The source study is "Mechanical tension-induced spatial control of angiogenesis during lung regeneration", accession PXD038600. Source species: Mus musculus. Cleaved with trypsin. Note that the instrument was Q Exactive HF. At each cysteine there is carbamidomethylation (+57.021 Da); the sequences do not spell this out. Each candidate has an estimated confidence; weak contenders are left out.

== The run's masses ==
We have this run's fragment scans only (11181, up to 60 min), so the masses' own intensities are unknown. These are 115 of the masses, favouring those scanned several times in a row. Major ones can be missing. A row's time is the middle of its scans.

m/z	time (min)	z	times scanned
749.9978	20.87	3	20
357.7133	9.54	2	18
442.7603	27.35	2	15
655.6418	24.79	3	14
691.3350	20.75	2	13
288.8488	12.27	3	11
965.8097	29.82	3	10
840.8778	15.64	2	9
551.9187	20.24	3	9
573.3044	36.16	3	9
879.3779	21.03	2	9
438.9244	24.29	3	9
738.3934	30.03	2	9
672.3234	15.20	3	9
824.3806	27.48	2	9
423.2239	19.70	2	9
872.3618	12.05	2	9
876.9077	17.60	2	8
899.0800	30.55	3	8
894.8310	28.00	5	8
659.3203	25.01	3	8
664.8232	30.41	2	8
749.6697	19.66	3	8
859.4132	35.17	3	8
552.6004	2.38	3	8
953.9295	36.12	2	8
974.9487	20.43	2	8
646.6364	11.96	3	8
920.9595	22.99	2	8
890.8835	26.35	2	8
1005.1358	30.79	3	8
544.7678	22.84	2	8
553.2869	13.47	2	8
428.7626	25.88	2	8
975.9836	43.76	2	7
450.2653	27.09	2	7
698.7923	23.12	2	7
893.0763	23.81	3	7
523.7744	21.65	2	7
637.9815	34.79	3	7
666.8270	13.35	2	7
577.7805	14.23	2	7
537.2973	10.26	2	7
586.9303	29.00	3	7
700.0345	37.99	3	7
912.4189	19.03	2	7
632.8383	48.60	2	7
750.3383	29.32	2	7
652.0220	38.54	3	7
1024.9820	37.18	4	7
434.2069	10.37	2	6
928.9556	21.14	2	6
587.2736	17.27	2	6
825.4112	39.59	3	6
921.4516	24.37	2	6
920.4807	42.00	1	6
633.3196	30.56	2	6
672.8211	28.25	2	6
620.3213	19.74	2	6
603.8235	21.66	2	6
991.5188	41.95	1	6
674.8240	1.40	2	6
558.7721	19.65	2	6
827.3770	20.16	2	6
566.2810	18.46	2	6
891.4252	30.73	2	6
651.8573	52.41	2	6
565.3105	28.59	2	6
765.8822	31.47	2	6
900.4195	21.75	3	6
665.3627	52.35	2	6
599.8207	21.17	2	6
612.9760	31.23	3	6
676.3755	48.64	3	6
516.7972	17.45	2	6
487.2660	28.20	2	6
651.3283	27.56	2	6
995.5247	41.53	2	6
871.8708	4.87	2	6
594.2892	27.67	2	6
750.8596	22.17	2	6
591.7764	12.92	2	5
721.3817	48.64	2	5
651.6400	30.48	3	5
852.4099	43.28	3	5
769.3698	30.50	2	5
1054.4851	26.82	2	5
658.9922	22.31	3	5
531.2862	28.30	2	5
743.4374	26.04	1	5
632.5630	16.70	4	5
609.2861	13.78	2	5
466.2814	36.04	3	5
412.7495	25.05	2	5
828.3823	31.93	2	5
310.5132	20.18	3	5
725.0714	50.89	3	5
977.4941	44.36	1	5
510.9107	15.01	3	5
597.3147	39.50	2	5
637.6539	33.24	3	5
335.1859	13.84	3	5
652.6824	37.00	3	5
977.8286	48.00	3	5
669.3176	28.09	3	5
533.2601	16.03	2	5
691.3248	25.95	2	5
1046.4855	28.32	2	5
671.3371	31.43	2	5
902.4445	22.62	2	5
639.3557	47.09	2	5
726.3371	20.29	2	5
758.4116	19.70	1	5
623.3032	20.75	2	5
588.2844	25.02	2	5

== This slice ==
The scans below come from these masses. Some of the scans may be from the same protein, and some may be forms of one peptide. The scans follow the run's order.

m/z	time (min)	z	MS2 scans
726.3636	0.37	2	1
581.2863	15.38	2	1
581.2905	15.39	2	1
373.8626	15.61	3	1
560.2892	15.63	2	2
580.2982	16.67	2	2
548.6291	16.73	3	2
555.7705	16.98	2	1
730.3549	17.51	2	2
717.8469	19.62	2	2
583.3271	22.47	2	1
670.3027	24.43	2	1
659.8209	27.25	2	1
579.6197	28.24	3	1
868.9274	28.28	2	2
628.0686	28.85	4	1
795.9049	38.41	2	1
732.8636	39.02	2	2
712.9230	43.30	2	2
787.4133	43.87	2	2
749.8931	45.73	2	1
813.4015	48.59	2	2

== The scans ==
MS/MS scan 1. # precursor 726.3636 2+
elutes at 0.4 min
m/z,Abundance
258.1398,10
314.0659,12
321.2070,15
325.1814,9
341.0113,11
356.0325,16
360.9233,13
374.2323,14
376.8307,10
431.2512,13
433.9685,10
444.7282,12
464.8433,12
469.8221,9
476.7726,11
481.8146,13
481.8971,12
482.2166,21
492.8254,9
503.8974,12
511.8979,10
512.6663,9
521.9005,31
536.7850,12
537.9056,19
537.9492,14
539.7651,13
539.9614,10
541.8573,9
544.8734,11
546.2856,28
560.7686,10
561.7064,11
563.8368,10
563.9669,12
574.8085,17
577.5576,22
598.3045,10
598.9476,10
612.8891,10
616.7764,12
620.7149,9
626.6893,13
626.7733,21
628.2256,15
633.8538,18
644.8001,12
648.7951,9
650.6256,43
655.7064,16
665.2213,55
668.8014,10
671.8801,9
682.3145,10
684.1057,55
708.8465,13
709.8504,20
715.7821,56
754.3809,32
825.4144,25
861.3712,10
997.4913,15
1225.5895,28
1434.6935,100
What each peak is: 754.3809 [y7] | 546.2856 [y5] | 825.4144 [y8] | 482.2166 [b5-17] | 644.8001 [b13-17^2+] | 444.7282 [b9-18^2+] | 258.1398 [y2-17]
ID: QVAEAQAAHDGVQK (weak)
From: Ciliary rootlet coiled-coil protein 2 (Crocc2, F6XLV1), if the peptide is right

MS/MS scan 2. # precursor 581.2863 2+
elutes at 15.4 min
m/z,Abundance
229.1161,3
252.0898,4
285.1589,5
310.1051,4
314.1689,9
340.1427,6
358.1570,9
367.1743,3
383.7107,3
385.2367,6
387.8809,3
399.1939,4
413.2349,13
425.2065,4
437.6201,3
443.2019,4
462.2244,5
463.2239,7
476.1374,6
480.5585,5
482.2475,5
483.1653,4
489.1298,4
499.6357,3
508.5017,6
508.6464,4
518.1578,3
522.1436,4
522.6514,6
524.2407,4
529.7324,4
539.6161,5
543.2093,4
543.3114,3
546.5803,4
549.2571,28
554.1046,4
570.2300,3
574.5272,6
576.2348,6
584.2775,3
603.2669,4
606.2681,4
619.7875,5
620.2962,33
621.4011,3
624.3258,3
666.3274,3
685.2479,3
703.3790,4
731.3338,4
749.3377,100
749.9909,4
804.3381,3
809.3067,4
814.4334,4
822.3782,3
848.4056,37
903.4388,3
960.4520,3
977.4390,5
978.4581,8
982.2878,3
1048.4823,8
What each peak is: 749.3377 [y7] | 848.4056 [y8] | 620.2962 [y6] | 549.2571 [y5] | 413.2349 [b4] | 358.1570 [internal EVE] | 314.1689 [b3] | 1048.4823 [y10] | 977.4390 [y9] | 462.2244 [y4] | 603.2669 [y6-17] | 731.3338 [y7-18] | 229.1161 [internal EV]
ID: LAEVEASGETR (very strong)
From: Ciliary rootlet coiled-coil protein 2 (Crocc2, F6XLV1)

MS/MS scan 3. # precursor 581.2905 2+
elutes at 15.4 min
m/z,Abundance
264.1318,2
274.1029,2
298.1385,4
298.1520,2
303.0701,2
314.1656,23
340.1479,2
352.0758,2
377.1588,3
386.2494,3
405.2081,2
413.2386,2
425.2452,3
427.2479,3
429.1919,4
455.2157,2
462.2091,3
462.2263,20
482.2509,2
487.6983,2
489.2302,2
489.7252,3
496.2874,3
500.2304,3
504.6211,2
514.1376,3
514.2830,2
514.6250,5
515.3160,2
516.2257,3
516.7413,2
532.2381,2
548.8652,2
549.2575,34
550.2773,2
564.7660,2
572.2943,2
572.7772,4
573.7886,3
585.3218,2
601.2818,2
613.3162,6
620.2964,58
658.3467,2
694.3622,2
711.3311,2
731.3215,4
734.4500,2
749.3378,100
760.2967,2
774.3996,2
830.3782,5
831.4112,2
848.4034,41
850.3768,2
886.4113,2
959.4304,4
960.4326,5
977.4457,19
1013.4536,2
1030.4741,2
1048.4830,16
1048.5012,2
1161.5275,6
Same precursor as scan 2 and at about the same time. Shared peaks include that scan's b4, y4, y5, y6, y7, y8, y9 and y10.
What each peak is: 749.3378 [y7] | 620.2964 [y6] | 848.4034 [y8] | 549.2575 [y5] | 314.1656 [b3] | 462.2263 [y4] | 977.4457 [y9] | 1048.4830 [y10] | 613.3162 [b6] | 960.4326 [y9-17] | 731.3215 [y7-18] | 572.7772 [prec-17^2+] | 959.4304 [y9-18] | 429.1919 [internal AEVE] | 516.2257 [y10-17^2+] | 489.2302 [y9^2+] | 274.1029 [internal SGE] | 532.2381 [y5-17] | 585.3218 [a6] | 886.4113 [b9] | 1030.4741 [y10-18] | 405.2081 [y3] | 413.2386 [b4]
ID: LAEVEASGETR (very strong)
From: Ciliary rootlet coiled-coil protein 2 (Crocc2, F6XLV1)

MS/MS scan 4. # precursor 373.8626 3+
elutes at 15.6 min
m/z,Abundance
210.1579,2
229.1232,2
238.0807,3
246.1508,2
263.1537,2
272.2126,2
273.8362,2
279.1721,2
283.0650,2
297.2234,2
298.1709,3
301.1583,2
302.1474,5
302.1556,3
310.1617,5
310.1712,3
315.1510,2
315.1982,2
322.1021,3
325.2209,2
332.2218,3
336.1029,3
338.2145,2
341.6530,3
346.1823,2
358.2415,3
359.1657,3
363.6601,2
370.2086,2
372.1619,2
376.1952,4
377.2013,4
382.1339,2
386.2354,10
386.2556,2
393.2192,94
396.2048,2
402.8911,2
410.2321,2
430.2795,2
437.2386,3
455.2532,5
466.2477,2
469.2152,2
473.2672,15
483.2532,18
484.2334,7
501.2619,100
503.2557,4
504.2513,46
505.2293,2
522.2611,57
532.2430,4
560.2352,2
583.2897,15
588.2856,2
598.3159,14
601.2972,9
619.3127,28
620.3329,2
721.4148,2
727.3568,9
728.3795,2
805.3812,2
What each peak is: 501.2619 [b5] | 393.2192 [y3] | 522.2611 [y4] | 504.2513 [y4-18] | 619.3127 [y5] | 483.2532 [b5-18] | 473.2672 [a5] | 598.3159 [b6] | 386.2354 [b4] | 727.3568 [b7] | 601.2972 [y5-18] | 484.2334 [b5-17] | 310.1617 [y5^2+] | 376.1952 [y3-17] | 359.1657 [y6-17^2+] | 298.1709 [b3-17] | 358.2415 [a4] | 301.1583 [y5-18^2+] | 315.1982 [b3] | 210.1579 [b2-18] | 246.1508 [y2] | 229.1232 [y2-17] | 805.3812 [y7] | 505.2293 [y4-17]
ID: KVSADPEFAR (very strong)
From: Carbonyl reductase [NADPH] 2 (Cbr2, P08074)

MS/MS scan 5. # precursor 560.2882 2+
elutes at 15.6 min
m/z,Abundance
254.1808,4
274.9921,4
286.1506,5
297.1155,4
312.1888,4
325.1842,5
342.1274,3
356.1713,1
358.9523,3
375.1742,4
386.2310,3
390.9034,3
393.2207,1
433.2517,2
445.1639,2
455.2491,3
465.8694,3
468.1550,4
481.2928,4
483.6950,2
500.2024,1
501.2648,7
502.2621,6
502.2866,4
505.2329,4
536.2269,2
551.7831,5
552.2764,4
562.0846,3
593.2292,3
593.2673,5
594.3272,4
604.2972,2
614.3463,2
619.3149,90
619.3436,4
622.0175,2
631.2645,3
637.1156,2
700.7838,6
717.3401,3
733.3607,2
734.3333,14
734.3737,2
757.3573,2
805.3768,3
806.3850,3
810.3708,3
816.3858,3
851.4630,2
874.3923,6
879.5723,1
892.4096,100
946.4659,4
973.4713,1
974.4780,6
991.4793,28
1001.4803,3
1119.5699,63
Same neutral mass as scan 4, at another charge and at about the same time. Shared peaks include scan 4's b5, y3, y5 and y7.
What each peak is: 892.4096 [y8] | 619.3149 [y5] | 1119.5699 [prec] | 991.4793 [y9] | 734.3333 [y6] | 501.2648 [b5] | 874.3923 [y8-18] | 505.2329 [y4-17] | 805.3768 [y7] | 342.1274 [internal DPE] | 393.2207 [y3] | 973.4713 [y9-18]
ID: KVSADPEFAR (very strong)
From: Carbonyl reductase [NADPH] 2 (Cbr2, P08074)

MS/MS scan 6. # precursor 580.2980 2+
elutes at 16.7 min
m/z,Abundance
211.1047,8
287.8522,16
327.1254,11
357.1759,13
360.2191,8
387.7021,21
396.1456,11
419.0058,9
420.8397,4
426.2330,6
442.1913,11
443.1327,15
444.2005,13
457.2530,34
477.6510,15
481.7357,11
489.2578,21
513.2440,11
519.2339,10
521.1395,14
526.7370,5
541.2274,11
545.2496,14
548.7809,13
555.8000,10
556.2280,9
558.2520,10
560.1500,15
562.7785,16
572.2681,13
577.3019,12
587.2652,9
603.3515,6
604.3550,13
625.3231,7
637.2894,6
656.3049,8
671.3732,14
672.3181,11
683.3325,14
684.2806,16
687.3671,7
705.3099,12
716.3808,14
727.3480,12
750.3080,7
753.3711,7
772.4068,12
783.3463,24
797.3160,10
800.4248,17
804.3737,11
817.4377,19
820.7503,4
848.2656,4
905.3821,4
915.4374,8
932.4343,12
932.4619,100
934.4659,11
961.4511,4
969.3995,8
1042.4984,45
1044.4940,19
What each peak is: 932.4619 [y8] | 1042.4984 [y9-18] | 783.3463 [b7-17] | 489.2578 [y4] | 817.4377 [y7] | 800.4248 [y7-17] | 716.3808 [y6] | 444.2005 [b4] | 541.2274 [b5-17] | 558.2520 [b5] | 360.2191 [y3] | 211.1047 [b2-17] | 915.4374 [y8-17]
ID: VQDTNLEVNK (very strong)
From: Testis-specific gene 10 protein (Tsga10, Q6NY15)

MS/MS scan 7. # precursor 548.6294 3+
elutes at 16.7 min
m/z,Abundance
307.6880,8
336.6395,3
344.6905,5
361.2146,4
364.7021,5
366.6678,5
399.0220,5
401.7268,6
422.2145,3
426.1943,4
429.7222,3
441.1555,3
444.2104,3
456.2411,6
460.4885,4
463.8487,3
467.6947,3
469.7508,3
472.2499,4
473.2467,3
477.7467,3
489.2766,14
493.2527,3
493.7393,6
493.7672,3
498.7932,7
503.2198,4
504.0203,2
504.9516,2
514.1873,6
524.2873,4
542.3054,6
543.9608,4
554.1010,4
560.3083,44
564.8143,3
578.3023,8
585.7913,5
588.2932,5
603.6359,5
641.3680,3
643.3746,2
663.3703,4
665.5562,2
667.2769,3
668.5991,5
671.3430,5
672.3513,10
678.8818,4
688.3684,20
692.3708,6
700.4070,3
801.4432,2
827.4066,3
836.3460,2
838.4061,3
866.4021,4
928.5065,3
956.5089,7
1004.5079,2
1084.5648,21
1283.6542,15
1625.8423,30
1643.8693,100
What each peak is: 1643.8693 [prec] | 560.3083 [y5] | 1084.5648 [b9] | 688.3684 [y6] | 1283.6542 [b11] | 489.2766 [y4] | 578.3023 [b10^2+] | 956.5089 [b8] | 493.7393 [y9-17^2+] | 542.3054 [b4] | 671.3430 [y6-17] | 344.6905 [y6^2+] | 364.7021 [b6^2+] | 472.2499 [y4-17] | 524.2873 [b4-18] | 361.2146 [y3] | 469.7508 [b8-18^2+] | 641.3680 [b5] | 493.2527 [y9-18^2+] | 422.2145 [b7^2+] | 928.5065 [a8] | 801.4432 [y7]
ID: KRQEVSDLQAQVSR (very strong)
From: Ciliary rootlet coiled-coil protein 2 (Crocc2, F6XLV1)

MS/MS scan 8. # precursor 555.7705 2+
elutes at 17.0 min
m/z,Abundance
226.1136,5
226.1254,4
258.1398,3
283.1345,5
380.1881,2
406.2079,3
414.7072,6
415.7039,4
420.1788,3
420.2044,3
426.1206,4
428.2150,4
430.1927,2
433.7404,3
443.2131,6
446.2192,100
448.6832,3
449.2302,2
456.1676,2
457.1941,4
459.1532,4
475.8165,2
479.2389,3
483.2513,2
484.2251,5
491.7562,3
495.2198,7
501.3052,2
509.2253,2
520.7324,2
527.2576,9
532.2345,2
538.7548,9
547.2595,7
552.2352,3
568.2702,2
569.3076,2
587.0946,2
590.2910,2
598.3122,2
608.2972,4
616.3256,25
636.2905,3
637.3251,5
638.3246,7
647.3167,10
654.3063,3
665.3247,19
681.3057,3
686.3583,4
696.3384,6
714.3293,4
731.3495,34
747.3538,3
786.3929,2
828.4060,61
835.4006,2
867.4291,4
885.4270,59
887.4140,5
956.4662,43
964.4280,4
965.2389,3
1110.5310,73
What each peak is: no assignments
ID: no peptide assigned

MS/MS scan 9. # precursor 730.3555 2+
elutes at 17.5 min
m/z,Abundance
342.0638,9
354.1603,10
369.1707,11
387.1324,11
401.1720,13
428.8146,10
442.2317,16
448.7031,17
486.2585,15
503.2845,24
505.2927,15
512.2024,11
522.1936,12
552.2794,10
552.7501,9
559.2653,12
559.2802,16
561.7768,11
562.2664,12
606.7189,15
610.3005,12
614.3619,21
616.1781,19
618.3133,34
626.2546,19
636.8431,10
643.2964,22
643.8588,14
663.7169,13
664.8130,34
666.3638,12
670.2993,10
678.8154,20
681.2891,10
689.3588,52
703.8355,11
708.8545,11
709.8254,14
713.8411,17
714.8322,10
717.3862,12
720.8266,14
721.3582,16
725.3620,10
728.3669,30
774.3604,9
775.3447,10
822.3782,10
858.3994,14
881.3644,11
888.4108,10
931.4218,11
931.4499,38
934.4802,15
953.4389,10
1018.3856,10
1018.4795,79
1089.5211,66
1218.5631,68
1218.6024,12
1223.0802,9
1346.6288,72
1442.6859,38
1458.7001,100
What each peak is: 1018.4795 [y9] | 1346.6288 [y12] | 1218.5631 [y11] | 1089.5211 [y10] | 689.3588 [y6] | 931.4499 [y8] | 618.3133 [y5] | 664.8130 [y12-18^2+] | 503.2845 [y4] | 643.2964 [b6] | 721.3582 [prec-18^2+] | 442.2317 [b4] | 486.2585 [y4-17] | 401.1720 [internal ASNQ] | 354.1603 [b3-17]
ID: LQEASNQADSLQR (very strong)
From: Ciliary rootlet coiled-coil protein 2 (Crocc2, F6XLV1)

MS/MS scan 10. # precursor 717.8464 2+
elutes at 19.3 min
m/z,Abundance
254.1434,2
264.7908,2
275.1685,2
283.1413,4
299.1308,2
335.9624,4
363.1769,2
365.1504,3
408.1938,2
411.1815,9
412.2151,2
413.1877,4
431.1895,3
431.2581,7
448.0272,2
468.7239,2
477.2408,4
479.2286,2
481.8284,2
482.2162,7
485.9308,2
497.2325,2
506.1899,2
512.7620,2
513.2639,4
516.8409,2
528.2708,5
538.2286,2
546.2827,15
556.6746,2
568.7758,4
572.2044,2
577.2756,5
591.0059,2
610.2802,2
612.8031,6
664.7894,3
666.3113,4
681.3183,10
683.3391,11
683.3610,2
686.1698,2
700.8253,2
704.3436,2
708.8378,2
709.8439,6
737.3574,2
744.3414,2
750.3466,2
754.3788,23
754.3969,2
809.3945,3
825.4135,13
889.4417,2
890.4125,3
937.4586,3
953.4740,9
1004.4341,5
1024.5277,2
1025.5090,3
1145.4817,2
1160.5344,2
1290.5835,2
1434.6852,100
What each peak is: 1434.6852 [prec] | 754.3788 [y7] | 546.2827 [y5] | 825.4135 [y8] | 683.3391 [y6] | 681.3183 [b7] | 411.1815 [b4] | 953.4740 [y9] | 482.2162 [b5] | 431.2581 [y4] | 612.8031 [y12^2+] | 528.2708 [y5-18] | 577.2756 [y11^2+] | 1004.4341 [b10] | 666.3113 [y6-17] | 477.2408 [y9^2+] | 568.7758 [y11-17^2+] | 1024.5277 [y10] | 254.1434 [a3] | 468.7239 [y9-17^2+] | 512.7620 [y10^2+] | 610.2802 [b6] | 1160.5344 [b12] | 408.1938 [internal QAAH] | 708.8378 [prec-18^2+] | 737.3574 [y7-17] | 275.1685 [y2]
ID: [Gln->pyro-Glu]-QVAEAQAAHDGVQK (very strong)
From: Ciliary rootlet coiled-coil protein 2 (Crocc2, F6XLV1)

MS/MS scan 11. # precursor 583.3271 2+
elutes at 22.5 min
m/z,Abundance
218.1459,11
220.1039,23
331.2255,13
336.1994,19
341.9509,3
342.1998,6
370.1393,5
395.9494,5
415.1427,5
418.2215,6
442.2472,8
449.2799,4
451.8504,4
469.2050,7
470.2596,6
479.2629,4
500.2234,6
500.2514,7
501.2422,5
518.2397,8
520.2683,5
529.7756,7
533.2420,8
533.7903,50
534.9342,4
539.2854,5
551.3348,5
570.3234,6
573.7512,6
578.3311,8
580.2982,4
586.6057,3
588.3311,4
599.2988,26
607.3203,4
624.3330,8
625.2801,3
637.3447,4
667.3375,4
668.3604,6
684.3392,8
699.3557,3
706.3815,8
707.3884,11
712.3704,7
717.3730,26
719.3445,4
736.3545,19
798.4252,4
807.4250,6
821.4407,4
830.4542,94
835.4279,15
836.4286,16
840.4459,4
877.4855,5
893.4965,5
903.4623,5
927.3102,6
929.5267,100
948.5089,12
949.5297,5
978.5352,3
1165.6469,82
What each peak is: 929.5267 [y8] | 830.4542 [y7] | 1165.6469 [prec] | 533.7903 [y9^2+] | 717.3730 [y6] | 336.1994 [b3] | 836.4286 [b7 M+1] | 835.4279 [b7] | 331.2255 [y3] | 948.5089 [b8] | 218.1459 [y2] | 706.3815 [b6] | 578.3311 [b5] | 342.1998 [internal VLE] | 470.2596 [internal VLEQ] | 418.2215 [b7^2+] | 807.4250 [a7] | 570.3234 [y5-18] | 588.3311 [y5] | 449.2799 [b4] | 699.3557 [y6-18]
ID: VHVLEQELAK (very strong)
From: Ciliary rootlet coiled-coil protein 2 (Crocc2, F6XLV1)

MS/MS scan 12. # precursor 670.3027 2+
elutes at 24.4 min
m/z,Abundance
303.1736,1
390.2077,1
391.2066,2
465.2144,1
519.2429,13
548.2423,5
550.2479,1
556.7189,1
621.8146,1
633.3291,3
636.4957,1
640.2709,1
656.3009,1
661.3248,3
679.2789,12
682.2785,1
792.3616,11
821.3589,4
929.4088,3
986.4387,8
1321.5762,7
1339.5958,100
What each peak is: 1339.5958 [prec] | 519.2429 [y4] | 679.2789 [y5] | 792.3616 [y6] | 986.4387 [y8] | 548.2423 [b5] | 821.3589 [b7] | 661.3248 [b6] | 633.3291 [a6] | 929.4088 [y7] | 390.2077 [y3] | 303.1736 [y2] | 465.2144 [y7^2+]
ID: [Gln->pyro-Glu]-QLEGHLCESQR (very strong)
From: Ciliary rootlet coiled-coil protein 2 (Crocc2, F6XLV1)

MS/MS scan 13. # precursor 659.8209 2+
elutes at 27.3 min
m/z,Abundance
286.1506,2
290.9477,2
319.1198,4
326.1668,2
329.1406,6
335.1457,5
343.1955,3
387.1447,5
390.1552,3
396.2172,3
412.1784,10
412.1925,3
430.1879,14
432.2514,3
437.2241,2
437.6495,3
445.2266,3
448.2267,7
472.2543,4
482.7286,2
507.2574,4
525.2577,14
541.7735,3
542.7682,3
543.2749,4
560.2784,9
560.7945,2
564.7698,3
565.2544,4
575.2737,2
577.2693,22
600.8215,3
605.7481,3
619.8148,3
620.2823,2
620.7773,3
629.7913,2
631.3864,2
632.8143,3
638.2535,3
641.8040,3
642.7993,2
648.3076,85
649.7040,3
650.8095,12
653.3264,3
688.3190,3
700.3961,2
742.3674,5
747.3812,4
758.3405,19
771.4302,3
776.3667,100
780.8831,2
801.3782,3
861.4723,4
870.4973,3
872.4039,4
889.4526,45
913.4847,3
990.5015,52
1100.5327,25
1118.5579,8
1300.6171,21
What each peak is: 776.3667 [y6] | 648.3076 [y5] | 990.5015 [y8] | 889.4526 [y7] | 1100.5327 [y9-18] | 577.2693 [y4] | 758.3405 [y6-18] | 525.2577 [b5-18] | 430.1879 [b4] | 650.8095 [prec-18^2+] | 412.1784 [b4-18] | 1118.5579 [y9] | 448.2267 [y3] | 329.1406 [b3] | 742.3674 [b7] | 335.1457 [y2] | 543.2749 [b5] | 343.1955 [internal QTL] | 653.3264 [b6-18] | 445.2266 [y7^2+]
ID: AEQTLQAELCR (very strong)
From: Ciliary rootlet coiled-coil protein 2 (Crocc2, F6XLV1)

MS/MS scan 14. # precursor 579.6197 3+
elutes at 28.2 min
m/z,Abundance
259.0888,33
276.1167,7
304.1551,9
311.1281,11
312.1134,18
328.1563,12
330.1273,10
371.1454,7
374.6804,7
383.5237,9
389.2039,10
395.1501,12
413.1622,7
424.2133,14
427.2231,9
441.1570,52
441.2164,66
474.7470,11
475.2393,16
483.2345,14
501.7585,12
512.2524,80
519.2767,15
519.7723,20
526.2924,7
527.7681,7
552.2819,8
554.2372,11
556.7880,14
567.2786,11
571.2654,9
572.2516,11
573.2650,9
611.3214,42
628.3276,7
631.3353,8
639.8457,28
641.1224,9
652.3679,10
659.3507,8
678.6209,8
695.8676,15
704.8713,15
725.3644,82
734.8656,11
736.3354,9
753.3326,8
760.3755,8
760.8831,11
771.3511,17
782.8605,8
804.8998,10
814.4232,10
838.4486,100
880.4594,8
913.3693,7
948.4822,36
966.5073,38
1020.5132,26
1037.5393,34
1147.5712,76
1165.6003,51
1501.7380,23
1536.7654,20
What each peak is: 838.4486 [y7] | 725.3644 [y6] | 512.2524 [y4] | 441.2164 [y3] | 441.1570 [b4-18] | 1165.6003 [y10] | 611.3214 [y5] | 966.5073 [y8] | 1037.5393 [y9] | 259.0888 [internal EE] | 639.8457 [y11^2+] | 1020.5132 [y9-17] | 1536.7654 [y13] | 312.1134 [b3-18] | 771.3511 [b7] | 475.2393 [y8-17^2+] | 519.2767 [y9^2+] | 760.8831 [y13-17^2+ M+1] | 572.2516 [b5] | 554.2372 [b5-18] | 474.7470 [y8-18^2+] | 330.1273 [b3] | 760.3755 [y13-17^2+] | 631.3353 [y11-17^2+] | 753.3326 [b7-18]
ID: EAEELQAQLNVAHER (very strong)
From: Ciliary rootlet coiled-coil protein 2 (Crocc2, F6XLV1)

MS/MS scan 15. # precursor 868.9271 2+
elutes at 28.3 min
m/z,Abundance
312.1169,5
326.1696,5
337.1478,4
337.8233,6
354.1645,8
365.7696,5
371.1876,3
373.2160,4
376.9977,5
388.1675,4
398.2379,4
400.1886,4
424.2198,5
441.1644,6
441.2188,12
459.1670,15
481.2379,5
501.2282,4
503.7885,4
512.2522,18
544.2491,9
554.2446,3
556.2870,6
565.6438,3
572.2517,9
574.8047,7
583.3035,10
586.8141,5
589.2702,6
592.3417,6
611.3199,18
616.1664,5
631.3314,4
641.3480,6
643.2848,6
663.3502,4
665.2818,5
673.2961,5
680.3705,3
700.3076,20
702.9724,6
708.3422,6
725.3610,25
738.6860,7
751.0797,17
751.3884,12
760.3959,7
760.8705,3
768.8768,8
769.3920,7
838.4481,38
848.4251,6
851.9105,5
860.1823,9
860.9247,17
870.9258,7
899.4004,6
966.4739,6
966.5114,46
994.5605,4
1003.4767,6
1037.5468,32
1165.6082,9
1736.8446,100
Same neutral mass as scan 14, at another charge and at about the same time. The peaks in common include scan 14's y3, y4, y5, y6, y7, y8, y9 and y10.
What each peak is: 1736.8446 [prec] | 966.5114 [y8] | 838.4481 [y7] | 1037.5468 [y9] | 725.3610 [y6] | 700.3076 [b6] | 512.2522 [y4] | 611.3199 [y5] | 459.1670 [b4] | 441.2188 [y3] | 583.3035 [y10^2+] | 572.2517 [b5] | 1165.6082 [y10] | 768.8768 [y13^2+] | 441.1644 [b4-18] | 708.3422 [y6-17] | 899.4004 [b8] | 312.1169 [b3-18] | 398.2379 [internal LNVA] | 631.3314 [y11-17^2+] | 371.1876 [internal ELQ] | 554.2446 [b5-18]
ID: EAEELQAQLNVAHER (very strong)
From: Ciliary rootlet coiled-coil protein 2 (Crocc2, F6XLV1)

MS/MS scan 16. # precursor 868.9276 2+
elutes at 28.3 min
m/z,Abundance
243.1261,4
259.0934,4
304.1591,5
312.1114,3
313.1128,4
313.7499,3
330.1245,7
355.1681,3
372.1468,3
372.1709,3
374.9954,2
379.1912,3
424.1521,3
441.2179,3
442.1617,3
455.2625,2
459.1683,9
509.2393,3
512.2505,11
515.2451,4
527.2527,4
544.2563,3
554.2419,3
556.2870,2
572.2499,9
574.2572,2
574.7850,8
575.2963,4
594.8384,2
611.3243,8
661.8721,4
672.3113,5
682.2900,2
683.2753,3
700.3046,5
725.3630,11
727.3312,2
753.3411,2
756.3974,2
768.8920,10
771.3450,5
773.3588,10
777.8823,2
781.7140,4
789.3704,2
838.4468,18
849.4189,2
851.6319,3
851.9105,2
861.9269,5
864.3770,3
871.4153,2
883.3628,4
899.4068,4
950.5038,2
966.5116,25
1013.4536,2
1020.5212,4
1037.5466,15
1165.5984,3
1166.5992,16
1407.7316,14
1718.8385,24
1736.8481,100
Same precursor as scan 15 and at about the same time. Shared peaks include that scan's y4, y5, y6, y7, y8, y9, y10 and y13^2+.
What each peak is: 1736.8481 [prec] | 966.5116 [y8] | 838.4468 [y7] | 1037.5466 [y9] | 1407.7316 [y12] | 512.2505 [y4] | 725.3630 [y6] | 773.3588 [b14-17^2+] | 768.8920 [y13^2+] | 459.1683 [b4] | 572.2499 [b5] | 574.7850 [y10-17^2+] | 611.3243 [y5] | 330.1245 [b3] | 700.3046 [b6] | 771.3450 [b7] | 672.3113 [a6] | 304.1591 [y2] | 1020.5212 [y9-17] | 899.4068 [b8] | 1165.5984 [y10] | 312.1114 [b3-18] | 372.1709 [internal EEL] | 544.2563 [a5] | 441.2179 [y3] | 683.2753 [b6-17] | 554.2419 [b5-18] | 753.3411 [b7-18] | 682.2900 [b6-18]
ID: EAEELQAQLNVAHER (very strong)
From: Ciliary rootlet coiled-coil protein 2 (Crocc2, F6XLV1)

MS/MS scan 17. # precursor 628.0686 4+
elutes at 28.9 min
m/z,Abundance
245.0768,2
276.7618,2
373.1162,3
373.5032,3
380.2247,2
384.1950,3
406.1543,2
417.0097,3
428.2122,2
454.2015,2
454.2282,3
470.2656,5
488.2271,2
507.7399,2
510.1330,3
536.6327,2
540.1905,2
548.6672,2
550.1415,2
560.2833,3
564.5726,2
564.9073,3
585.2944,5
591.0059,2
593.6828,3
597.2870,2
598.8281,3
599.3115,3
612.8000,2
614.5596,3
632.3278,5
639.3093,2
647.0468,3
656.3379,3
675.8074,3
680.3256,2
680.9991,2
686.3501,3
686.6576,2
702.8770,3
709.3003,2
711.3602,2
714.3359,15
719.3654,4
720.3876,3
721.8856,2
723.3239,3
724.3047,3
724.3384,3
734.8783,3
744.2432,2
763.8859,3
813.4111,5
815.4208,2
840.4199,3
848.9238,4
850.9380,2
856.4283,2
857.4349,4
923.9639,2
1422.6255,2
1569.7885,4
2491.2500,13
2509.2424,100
What each peak is: 2509.2424 [prec] | 714.3359 [b6] | 470.2656 [b4] | 813.4111 [b7] | 632.3278 [y5] | 585.2944 [b5] | 848.9238 [y14^2+] | 719.3654 [y6] | 598.8281 [y10^2+] | 656.3379 [y11^2+] | 840.4199 [y14-17^2+] | 599.3115 [y15^3+] | 720.3876 [y12^2+] | 856.4283 [y7]
ID: RALEDEVQEKDVLQHSNTELR (very strong)
From: Ciliary rootlet coiled-coil protein 2 (Crocc2, F6XLV1)

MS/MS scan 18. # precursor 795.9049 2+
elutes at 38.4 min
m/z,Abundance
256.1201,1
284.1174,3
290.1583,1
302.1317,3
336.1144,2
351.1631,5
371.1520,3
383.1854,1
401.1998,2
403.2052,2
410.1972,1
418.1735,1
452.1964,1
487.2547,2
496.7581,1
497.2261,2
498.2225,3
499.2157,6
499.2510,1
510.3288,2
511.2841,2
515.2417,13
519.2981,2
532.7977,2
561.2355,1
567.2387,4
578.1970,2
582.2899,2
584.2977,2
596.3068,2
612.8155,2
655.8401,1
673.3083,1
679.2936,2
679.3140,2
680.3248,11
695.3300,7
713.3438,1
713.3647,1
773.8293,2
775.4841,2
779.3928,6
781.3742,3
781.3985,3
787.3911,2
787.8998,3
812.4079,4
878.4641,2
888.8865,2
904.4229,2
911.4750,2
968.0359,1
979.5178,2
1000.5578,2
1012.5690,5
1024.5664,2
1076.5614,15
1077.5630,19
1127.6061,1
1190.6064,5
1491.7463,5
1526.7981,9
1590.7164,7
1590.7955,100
What each peak is: 1590.7955 [prec] | 1077.5630 [y10 M+1] | 1076.5614 [y10] | 515.2417 [b5] | 680.3248 [y6] | 695.3300 [b7-18] | 779.3928 [y7] | 351.1631 [y3] | 1491.7463 [y14] | 1190.6064 [y11] | 1012.5690 [y10-64] | 812.4079 [b8] | 567.2387 [y5] | 498.2225 [b5-17] | 302.1317 [b3] | 284.1174 [b3-18] | 787.8998 [prec-17^2+ M+1] | 878.4641 [y8] | 911.4750 [b9] | 787.3911 [prec-17^2+] | 1024.5664 [b10] | 497.2261 [b5-18] | 401.1998 [b4] | 510.3288 [internal PTVVL] | 979.5178 [y9] | 383.1854 [b4-18] | 713.3438 [b7]
ID: VN[Deamidated]SVNPTVVLTDM[Oxidation]GK (very strong)
From: Carbonyl reductase [NADPH] 2 (Cbr2, P08074)

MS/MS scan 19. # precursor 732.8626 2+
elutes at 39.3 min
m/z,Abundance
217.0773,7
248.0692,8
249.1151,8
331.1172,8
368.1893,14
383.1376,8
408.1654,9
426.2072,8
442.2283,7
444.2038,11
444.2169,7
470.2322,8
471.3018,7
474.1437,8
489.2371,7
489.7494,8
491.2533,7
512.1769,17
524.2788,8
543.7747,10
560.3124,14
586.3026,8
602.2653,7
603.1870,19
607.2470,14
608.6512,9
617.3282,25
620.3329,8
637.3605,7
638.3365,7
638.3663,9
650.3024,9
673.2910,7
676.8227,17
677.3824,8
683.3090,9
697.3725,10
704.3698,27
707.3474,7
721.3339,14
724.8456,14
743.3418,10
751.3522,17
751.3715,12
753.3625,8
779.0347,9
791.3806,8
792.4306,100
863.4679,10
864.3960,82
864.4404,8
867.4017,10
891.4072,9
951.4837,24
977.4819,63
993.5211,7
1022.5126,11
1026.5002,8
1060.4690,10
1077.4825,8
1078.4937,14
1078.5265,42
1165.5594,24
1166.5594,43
What each peak is: 864.3960 [y8] | 977.4819 [y9] | 1078.5265 [y10] | 704.3698 [y7] | 617.3282 [y6] | 1165.5594 [y11] | 560.3124 [y5] | 470.2322 [b4-18] | 489.2371 [y9^2+]
ID: LWSTLCSGLGQSR (very strong)
From: Ciliary rootlet coiled-coil protein 2 (Crocc2, F6XLV1)

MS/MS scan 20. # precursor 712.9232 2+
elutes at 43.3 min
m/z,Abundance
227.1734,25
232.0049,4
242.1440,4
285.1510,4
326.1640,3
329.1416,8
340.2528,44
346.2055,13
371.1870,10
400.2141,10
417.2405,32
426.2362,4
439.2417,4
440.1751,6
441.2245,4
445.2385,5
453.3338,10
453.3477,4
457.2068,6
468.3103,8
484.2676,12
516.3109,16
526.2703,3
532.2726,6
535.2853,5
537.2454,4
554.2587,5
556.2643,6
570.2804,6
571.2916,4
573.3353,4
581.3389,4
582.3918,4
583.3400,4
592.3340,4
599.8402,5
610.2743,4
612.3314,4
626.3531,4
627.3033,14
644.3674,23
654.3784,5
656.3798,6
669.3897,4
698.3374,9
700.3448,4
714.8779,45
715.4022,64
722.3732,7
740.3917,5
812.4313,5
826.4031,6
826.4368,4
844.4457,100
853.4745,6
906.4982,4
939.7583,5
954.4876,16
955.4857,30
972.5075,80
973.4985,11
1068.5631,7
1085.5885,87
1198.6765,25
What each peak is: 844.4457 [y8] | 1085.5885 [y10] | 972.5075 [y9] | 715.4022 [y7] | 340.2528 [b3] | 417.2405 [y4] | 955.4857 [y9-17] | 227.1734 [b2] | 1198.6765 [y11] | 644.3674 [y6] | 954.4876 [y9-18] | 516.3109 [y5] | 346.2055 [y3] | 453.3338 [b4] | 371.1870 [internal LQE] | 400.2141 [y4-17] | 329.1416 [internal QEA] | 1068.5631 [y10-17] | 656.3798 [y12^2+] | 599.8402 [y11^2+] | 826.4368 [y8-18]
ID: LLLLQEAQVAAQK (very strong)
From: Ciliary rootlet coiled-coil protein 2 (Crocc2, F6XLV1)

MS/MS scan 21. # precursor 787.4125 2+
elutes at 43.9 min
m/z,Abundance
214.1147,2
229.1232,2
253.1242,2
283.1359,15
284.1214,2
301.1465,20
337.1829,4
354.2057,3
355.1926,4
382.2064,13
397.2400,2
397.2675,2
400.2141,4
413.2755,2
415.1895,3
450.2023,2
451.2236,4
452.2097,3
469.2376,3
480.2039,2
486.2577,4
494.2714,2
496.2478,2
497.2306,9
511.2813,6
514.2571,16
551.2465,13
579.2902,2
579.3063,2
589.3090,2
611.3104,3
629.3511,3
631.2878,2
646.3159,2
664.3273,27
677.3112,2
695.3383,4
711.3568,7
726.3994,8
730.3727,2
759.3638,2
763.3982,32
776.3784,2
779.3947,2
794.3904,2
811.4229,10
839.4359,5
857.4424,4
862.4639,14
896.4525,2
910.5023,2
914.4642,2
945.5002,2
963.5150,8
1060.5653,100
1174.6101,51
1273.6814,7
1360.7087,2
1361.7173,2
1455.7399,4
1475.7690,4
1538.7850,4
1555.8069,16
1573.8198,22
What each peak is: 1060.5653 [y10] | 1174.6101 [y11] | 763.3982 [y7] | 664.3273 [y6] | 1573.8198 [prec] | 301.1465 [b3] | 514.2571 [b5] | 283.1359 [b3-18] | 862.4639 [y8] | 551.2465 [y5] | 382.2064 [y7^2+] | 811.4229 [b8] | 497.2306 [b5-17] | 963.5150 [y9] | 1273.6814 [y12] | 695.3383 [b7-17] | 400.2141 [b4] | 415.1895 [internal NSVN] | 611.3104 [b6] | 284.1214 [b3-17] | 1361.7173 [y13 M+1] | 646.3159 [y6-18] | 1360.7087 [y13] | 910.5023 [b9] | 579.2902 [y11-17^2+] | 945.5002 [y9-18] | 496.2478 [b5-18] | 397.2400 [internal PTVV] | 450.2023 [y4] | 794.3904 [b8-17] | 214.1147 [b2] | 413.2755 [internal TVVL]
ID: VNSVNPTVVLTDMGK (very strong)
From: Carbonyl reductase [NADPH] 2 (Cbr2, P08074)

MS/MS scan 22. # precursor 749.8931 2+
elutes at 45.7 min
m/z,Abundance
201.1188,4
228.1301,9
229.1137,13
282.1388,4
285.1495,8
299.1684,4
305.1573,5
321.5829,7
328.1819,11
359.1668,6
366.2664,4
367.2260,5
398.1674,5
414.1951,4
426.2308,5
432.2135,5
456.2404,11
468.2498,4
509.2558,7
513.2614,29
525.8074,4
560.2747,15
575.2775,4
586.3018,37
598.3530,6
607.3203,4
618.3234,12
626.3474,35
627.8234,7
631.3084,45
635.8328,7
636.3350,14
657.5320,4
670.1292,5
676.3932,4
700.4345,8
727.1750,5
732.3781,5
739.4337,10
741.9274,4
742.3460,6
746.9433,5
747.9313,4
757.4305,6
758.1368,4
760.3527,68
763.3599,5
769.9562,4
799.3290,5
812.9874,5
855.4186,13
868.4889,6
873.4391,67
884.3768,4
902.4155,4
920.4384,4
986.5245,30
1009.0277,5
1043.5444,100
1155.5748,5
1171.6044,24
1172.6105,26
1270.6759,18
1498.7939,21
What each peak is: 1043.5444 [y9] | 760.3527 [y6] | 873.4391 [y7] | 631.3084 [y5] | 586.3018 [y10^2+] | 626.3474 [b6] | 986.5245 [y8] | 513.2614 [b5] | 1172.6105 [y10 M+1] | 1171.6044 [y10] | 1270.6759 [y11] | 560.2747 [y4] | 229.1137 [b2] | 855.4186 [y7-18] | 328.1819 [b3] | 456.2404 [b4] | 739.4337 [b7] | 635.8328 [y11^2+] | 598.3530 [a6] | 742.3460 [y6-18] | 868.4889 [b8] | 432.2135 [y3] | 299.1684 [internal QGL] | 201.1188 [a2]
ID: DLVQGLLEAQQER (very strong)
From: Ciliary rootlet coiled-coil protein 2 (Crocc2, F6XLV1)

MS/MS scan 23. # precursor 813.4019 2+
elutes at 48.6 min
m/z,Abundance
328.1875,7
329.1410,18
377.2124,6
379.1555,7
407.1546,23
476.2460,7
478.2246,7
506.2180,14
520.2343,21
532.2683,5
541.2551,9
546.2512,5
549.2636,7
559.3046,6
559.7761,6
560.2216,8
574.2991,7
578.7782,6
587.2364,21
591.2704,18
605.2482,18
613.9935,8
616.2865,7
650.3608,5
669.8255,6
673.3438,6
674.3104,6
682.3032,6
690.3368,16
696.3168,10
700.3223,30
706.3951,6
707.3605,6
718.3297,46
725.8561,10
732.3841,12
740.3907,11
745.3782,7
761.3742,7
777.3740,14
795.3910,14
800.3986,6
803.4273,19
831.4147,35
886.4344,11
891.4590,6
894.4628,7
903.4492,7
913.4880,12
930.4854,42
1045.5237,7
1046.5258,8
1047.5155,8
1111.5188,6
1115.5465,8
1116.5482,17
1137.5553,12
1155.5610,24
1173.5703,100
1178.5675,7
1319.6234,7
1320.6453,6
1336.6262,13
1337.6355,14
What each peak is: 1173.5703 [b14] | 718.3297 [b9] | 930.4854 [b11] | 831.4147 [b10] | 700.3223 [b9-18] | 1155.5610 [b14-18] | 407.1546 [internal DAGY] | 587.2364 [b8-18] | 803.4273 [a10] | 605.2482 [b8] | 329.1410 [b4-18] | 1116.5482 [b13] | 690.3368 [a9] | 795.3910 [y8] | 1337.6355 [b15 M+1] | 777.3740 [y8-18] | 1336.6262 [b15] | 696.3168 [y7] | 1046.5258 [b12 M+1] | 328.1875 [internal LVD] | 1045.5237 [b12]
ID: SASTSGGGILVDAGYLAS (strong)
From: Carbonyl reductase [NADPH] 2 (Cbr2, P08074)

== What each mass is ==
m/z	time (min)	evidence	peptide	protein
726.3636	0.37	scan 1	QVAEAQAAHDGVQK (uncertain)	Crocc2, if the peptide is right
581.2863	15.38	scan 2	LAEVEASGETR	Crocc2
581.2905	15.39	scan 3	LAEVEASGETR	Crocc2
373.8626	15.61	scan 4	KVSADPEFAR	Cbr2
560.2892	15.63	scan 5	KVSADPEFAR	Cbr2
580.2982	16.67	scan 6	VQDTNLEVNK	Tsga10
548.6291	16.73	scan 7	KRQEVSDLQAQVSR	Crocc2
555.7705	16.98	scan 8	not assigned	-
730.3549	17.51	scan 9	LQEASNQADSLQR	Crocc2
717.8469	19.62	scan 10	[Gln->pyro-Glu]-QVAEAQAAHDGVQK	Crocc2
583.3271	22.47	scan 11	VHVLEQELAK	Crocc2
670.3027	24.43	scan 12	[Gln->pyro-Glu]-QLEGHLCESQR	Crocc2
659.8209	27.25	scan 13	AEQTLQAELCR	Crocc2
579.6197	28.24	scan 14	EAEELQAQLNVAHER	Crocc2
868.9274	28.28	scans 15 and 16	EAEELQAQLNVAHER	Crocc2
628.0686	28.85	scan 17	RALEDEVQEKDVLQHSNTELR	Crocc2
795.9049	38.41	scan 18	VN[Deamidated]SVNPTVVLTDM[Oxidation]GK	Cbr2
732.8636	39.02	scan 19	LWSTLCSGLGQSR	Crocc2
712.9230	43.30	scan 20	LLLLQEAQVAAQK	Crocc2
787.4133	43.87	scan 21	VNSVNPTVVLTDMGK	Cbr2
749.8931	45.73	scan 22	DLVQGLLEAQQER	Crocc2
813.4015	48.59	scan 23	SASTSGGGILVDAGYLAS	Cbr2

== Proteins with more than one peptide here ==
- Scans 2, 3, 7, 9, 10, 11, 12, 13, 14, 15, 16, 17, 19, 20 and 22: 12 peptides of Ciliary rootlet coiled-coil protein 2 (Crocc2, F6XLV1). These scans cover residues 1052-1066, 1093-1113, 1137-1149, 1189-1202, 1220-1233, 1242-1252, 1255-1276, 1281-1293, 1302-1311, 1326-1338 and 1400-1412 of its 1638 residues. Scan 1 may belong here too.
- Scans 4, 5, 18, 21 and 23: 3 peptides of Carbonyl reductase [NADPH] 2 (Cbr2, P08074). These scans cover residues 174-198 and 227-244 of its 244 residues.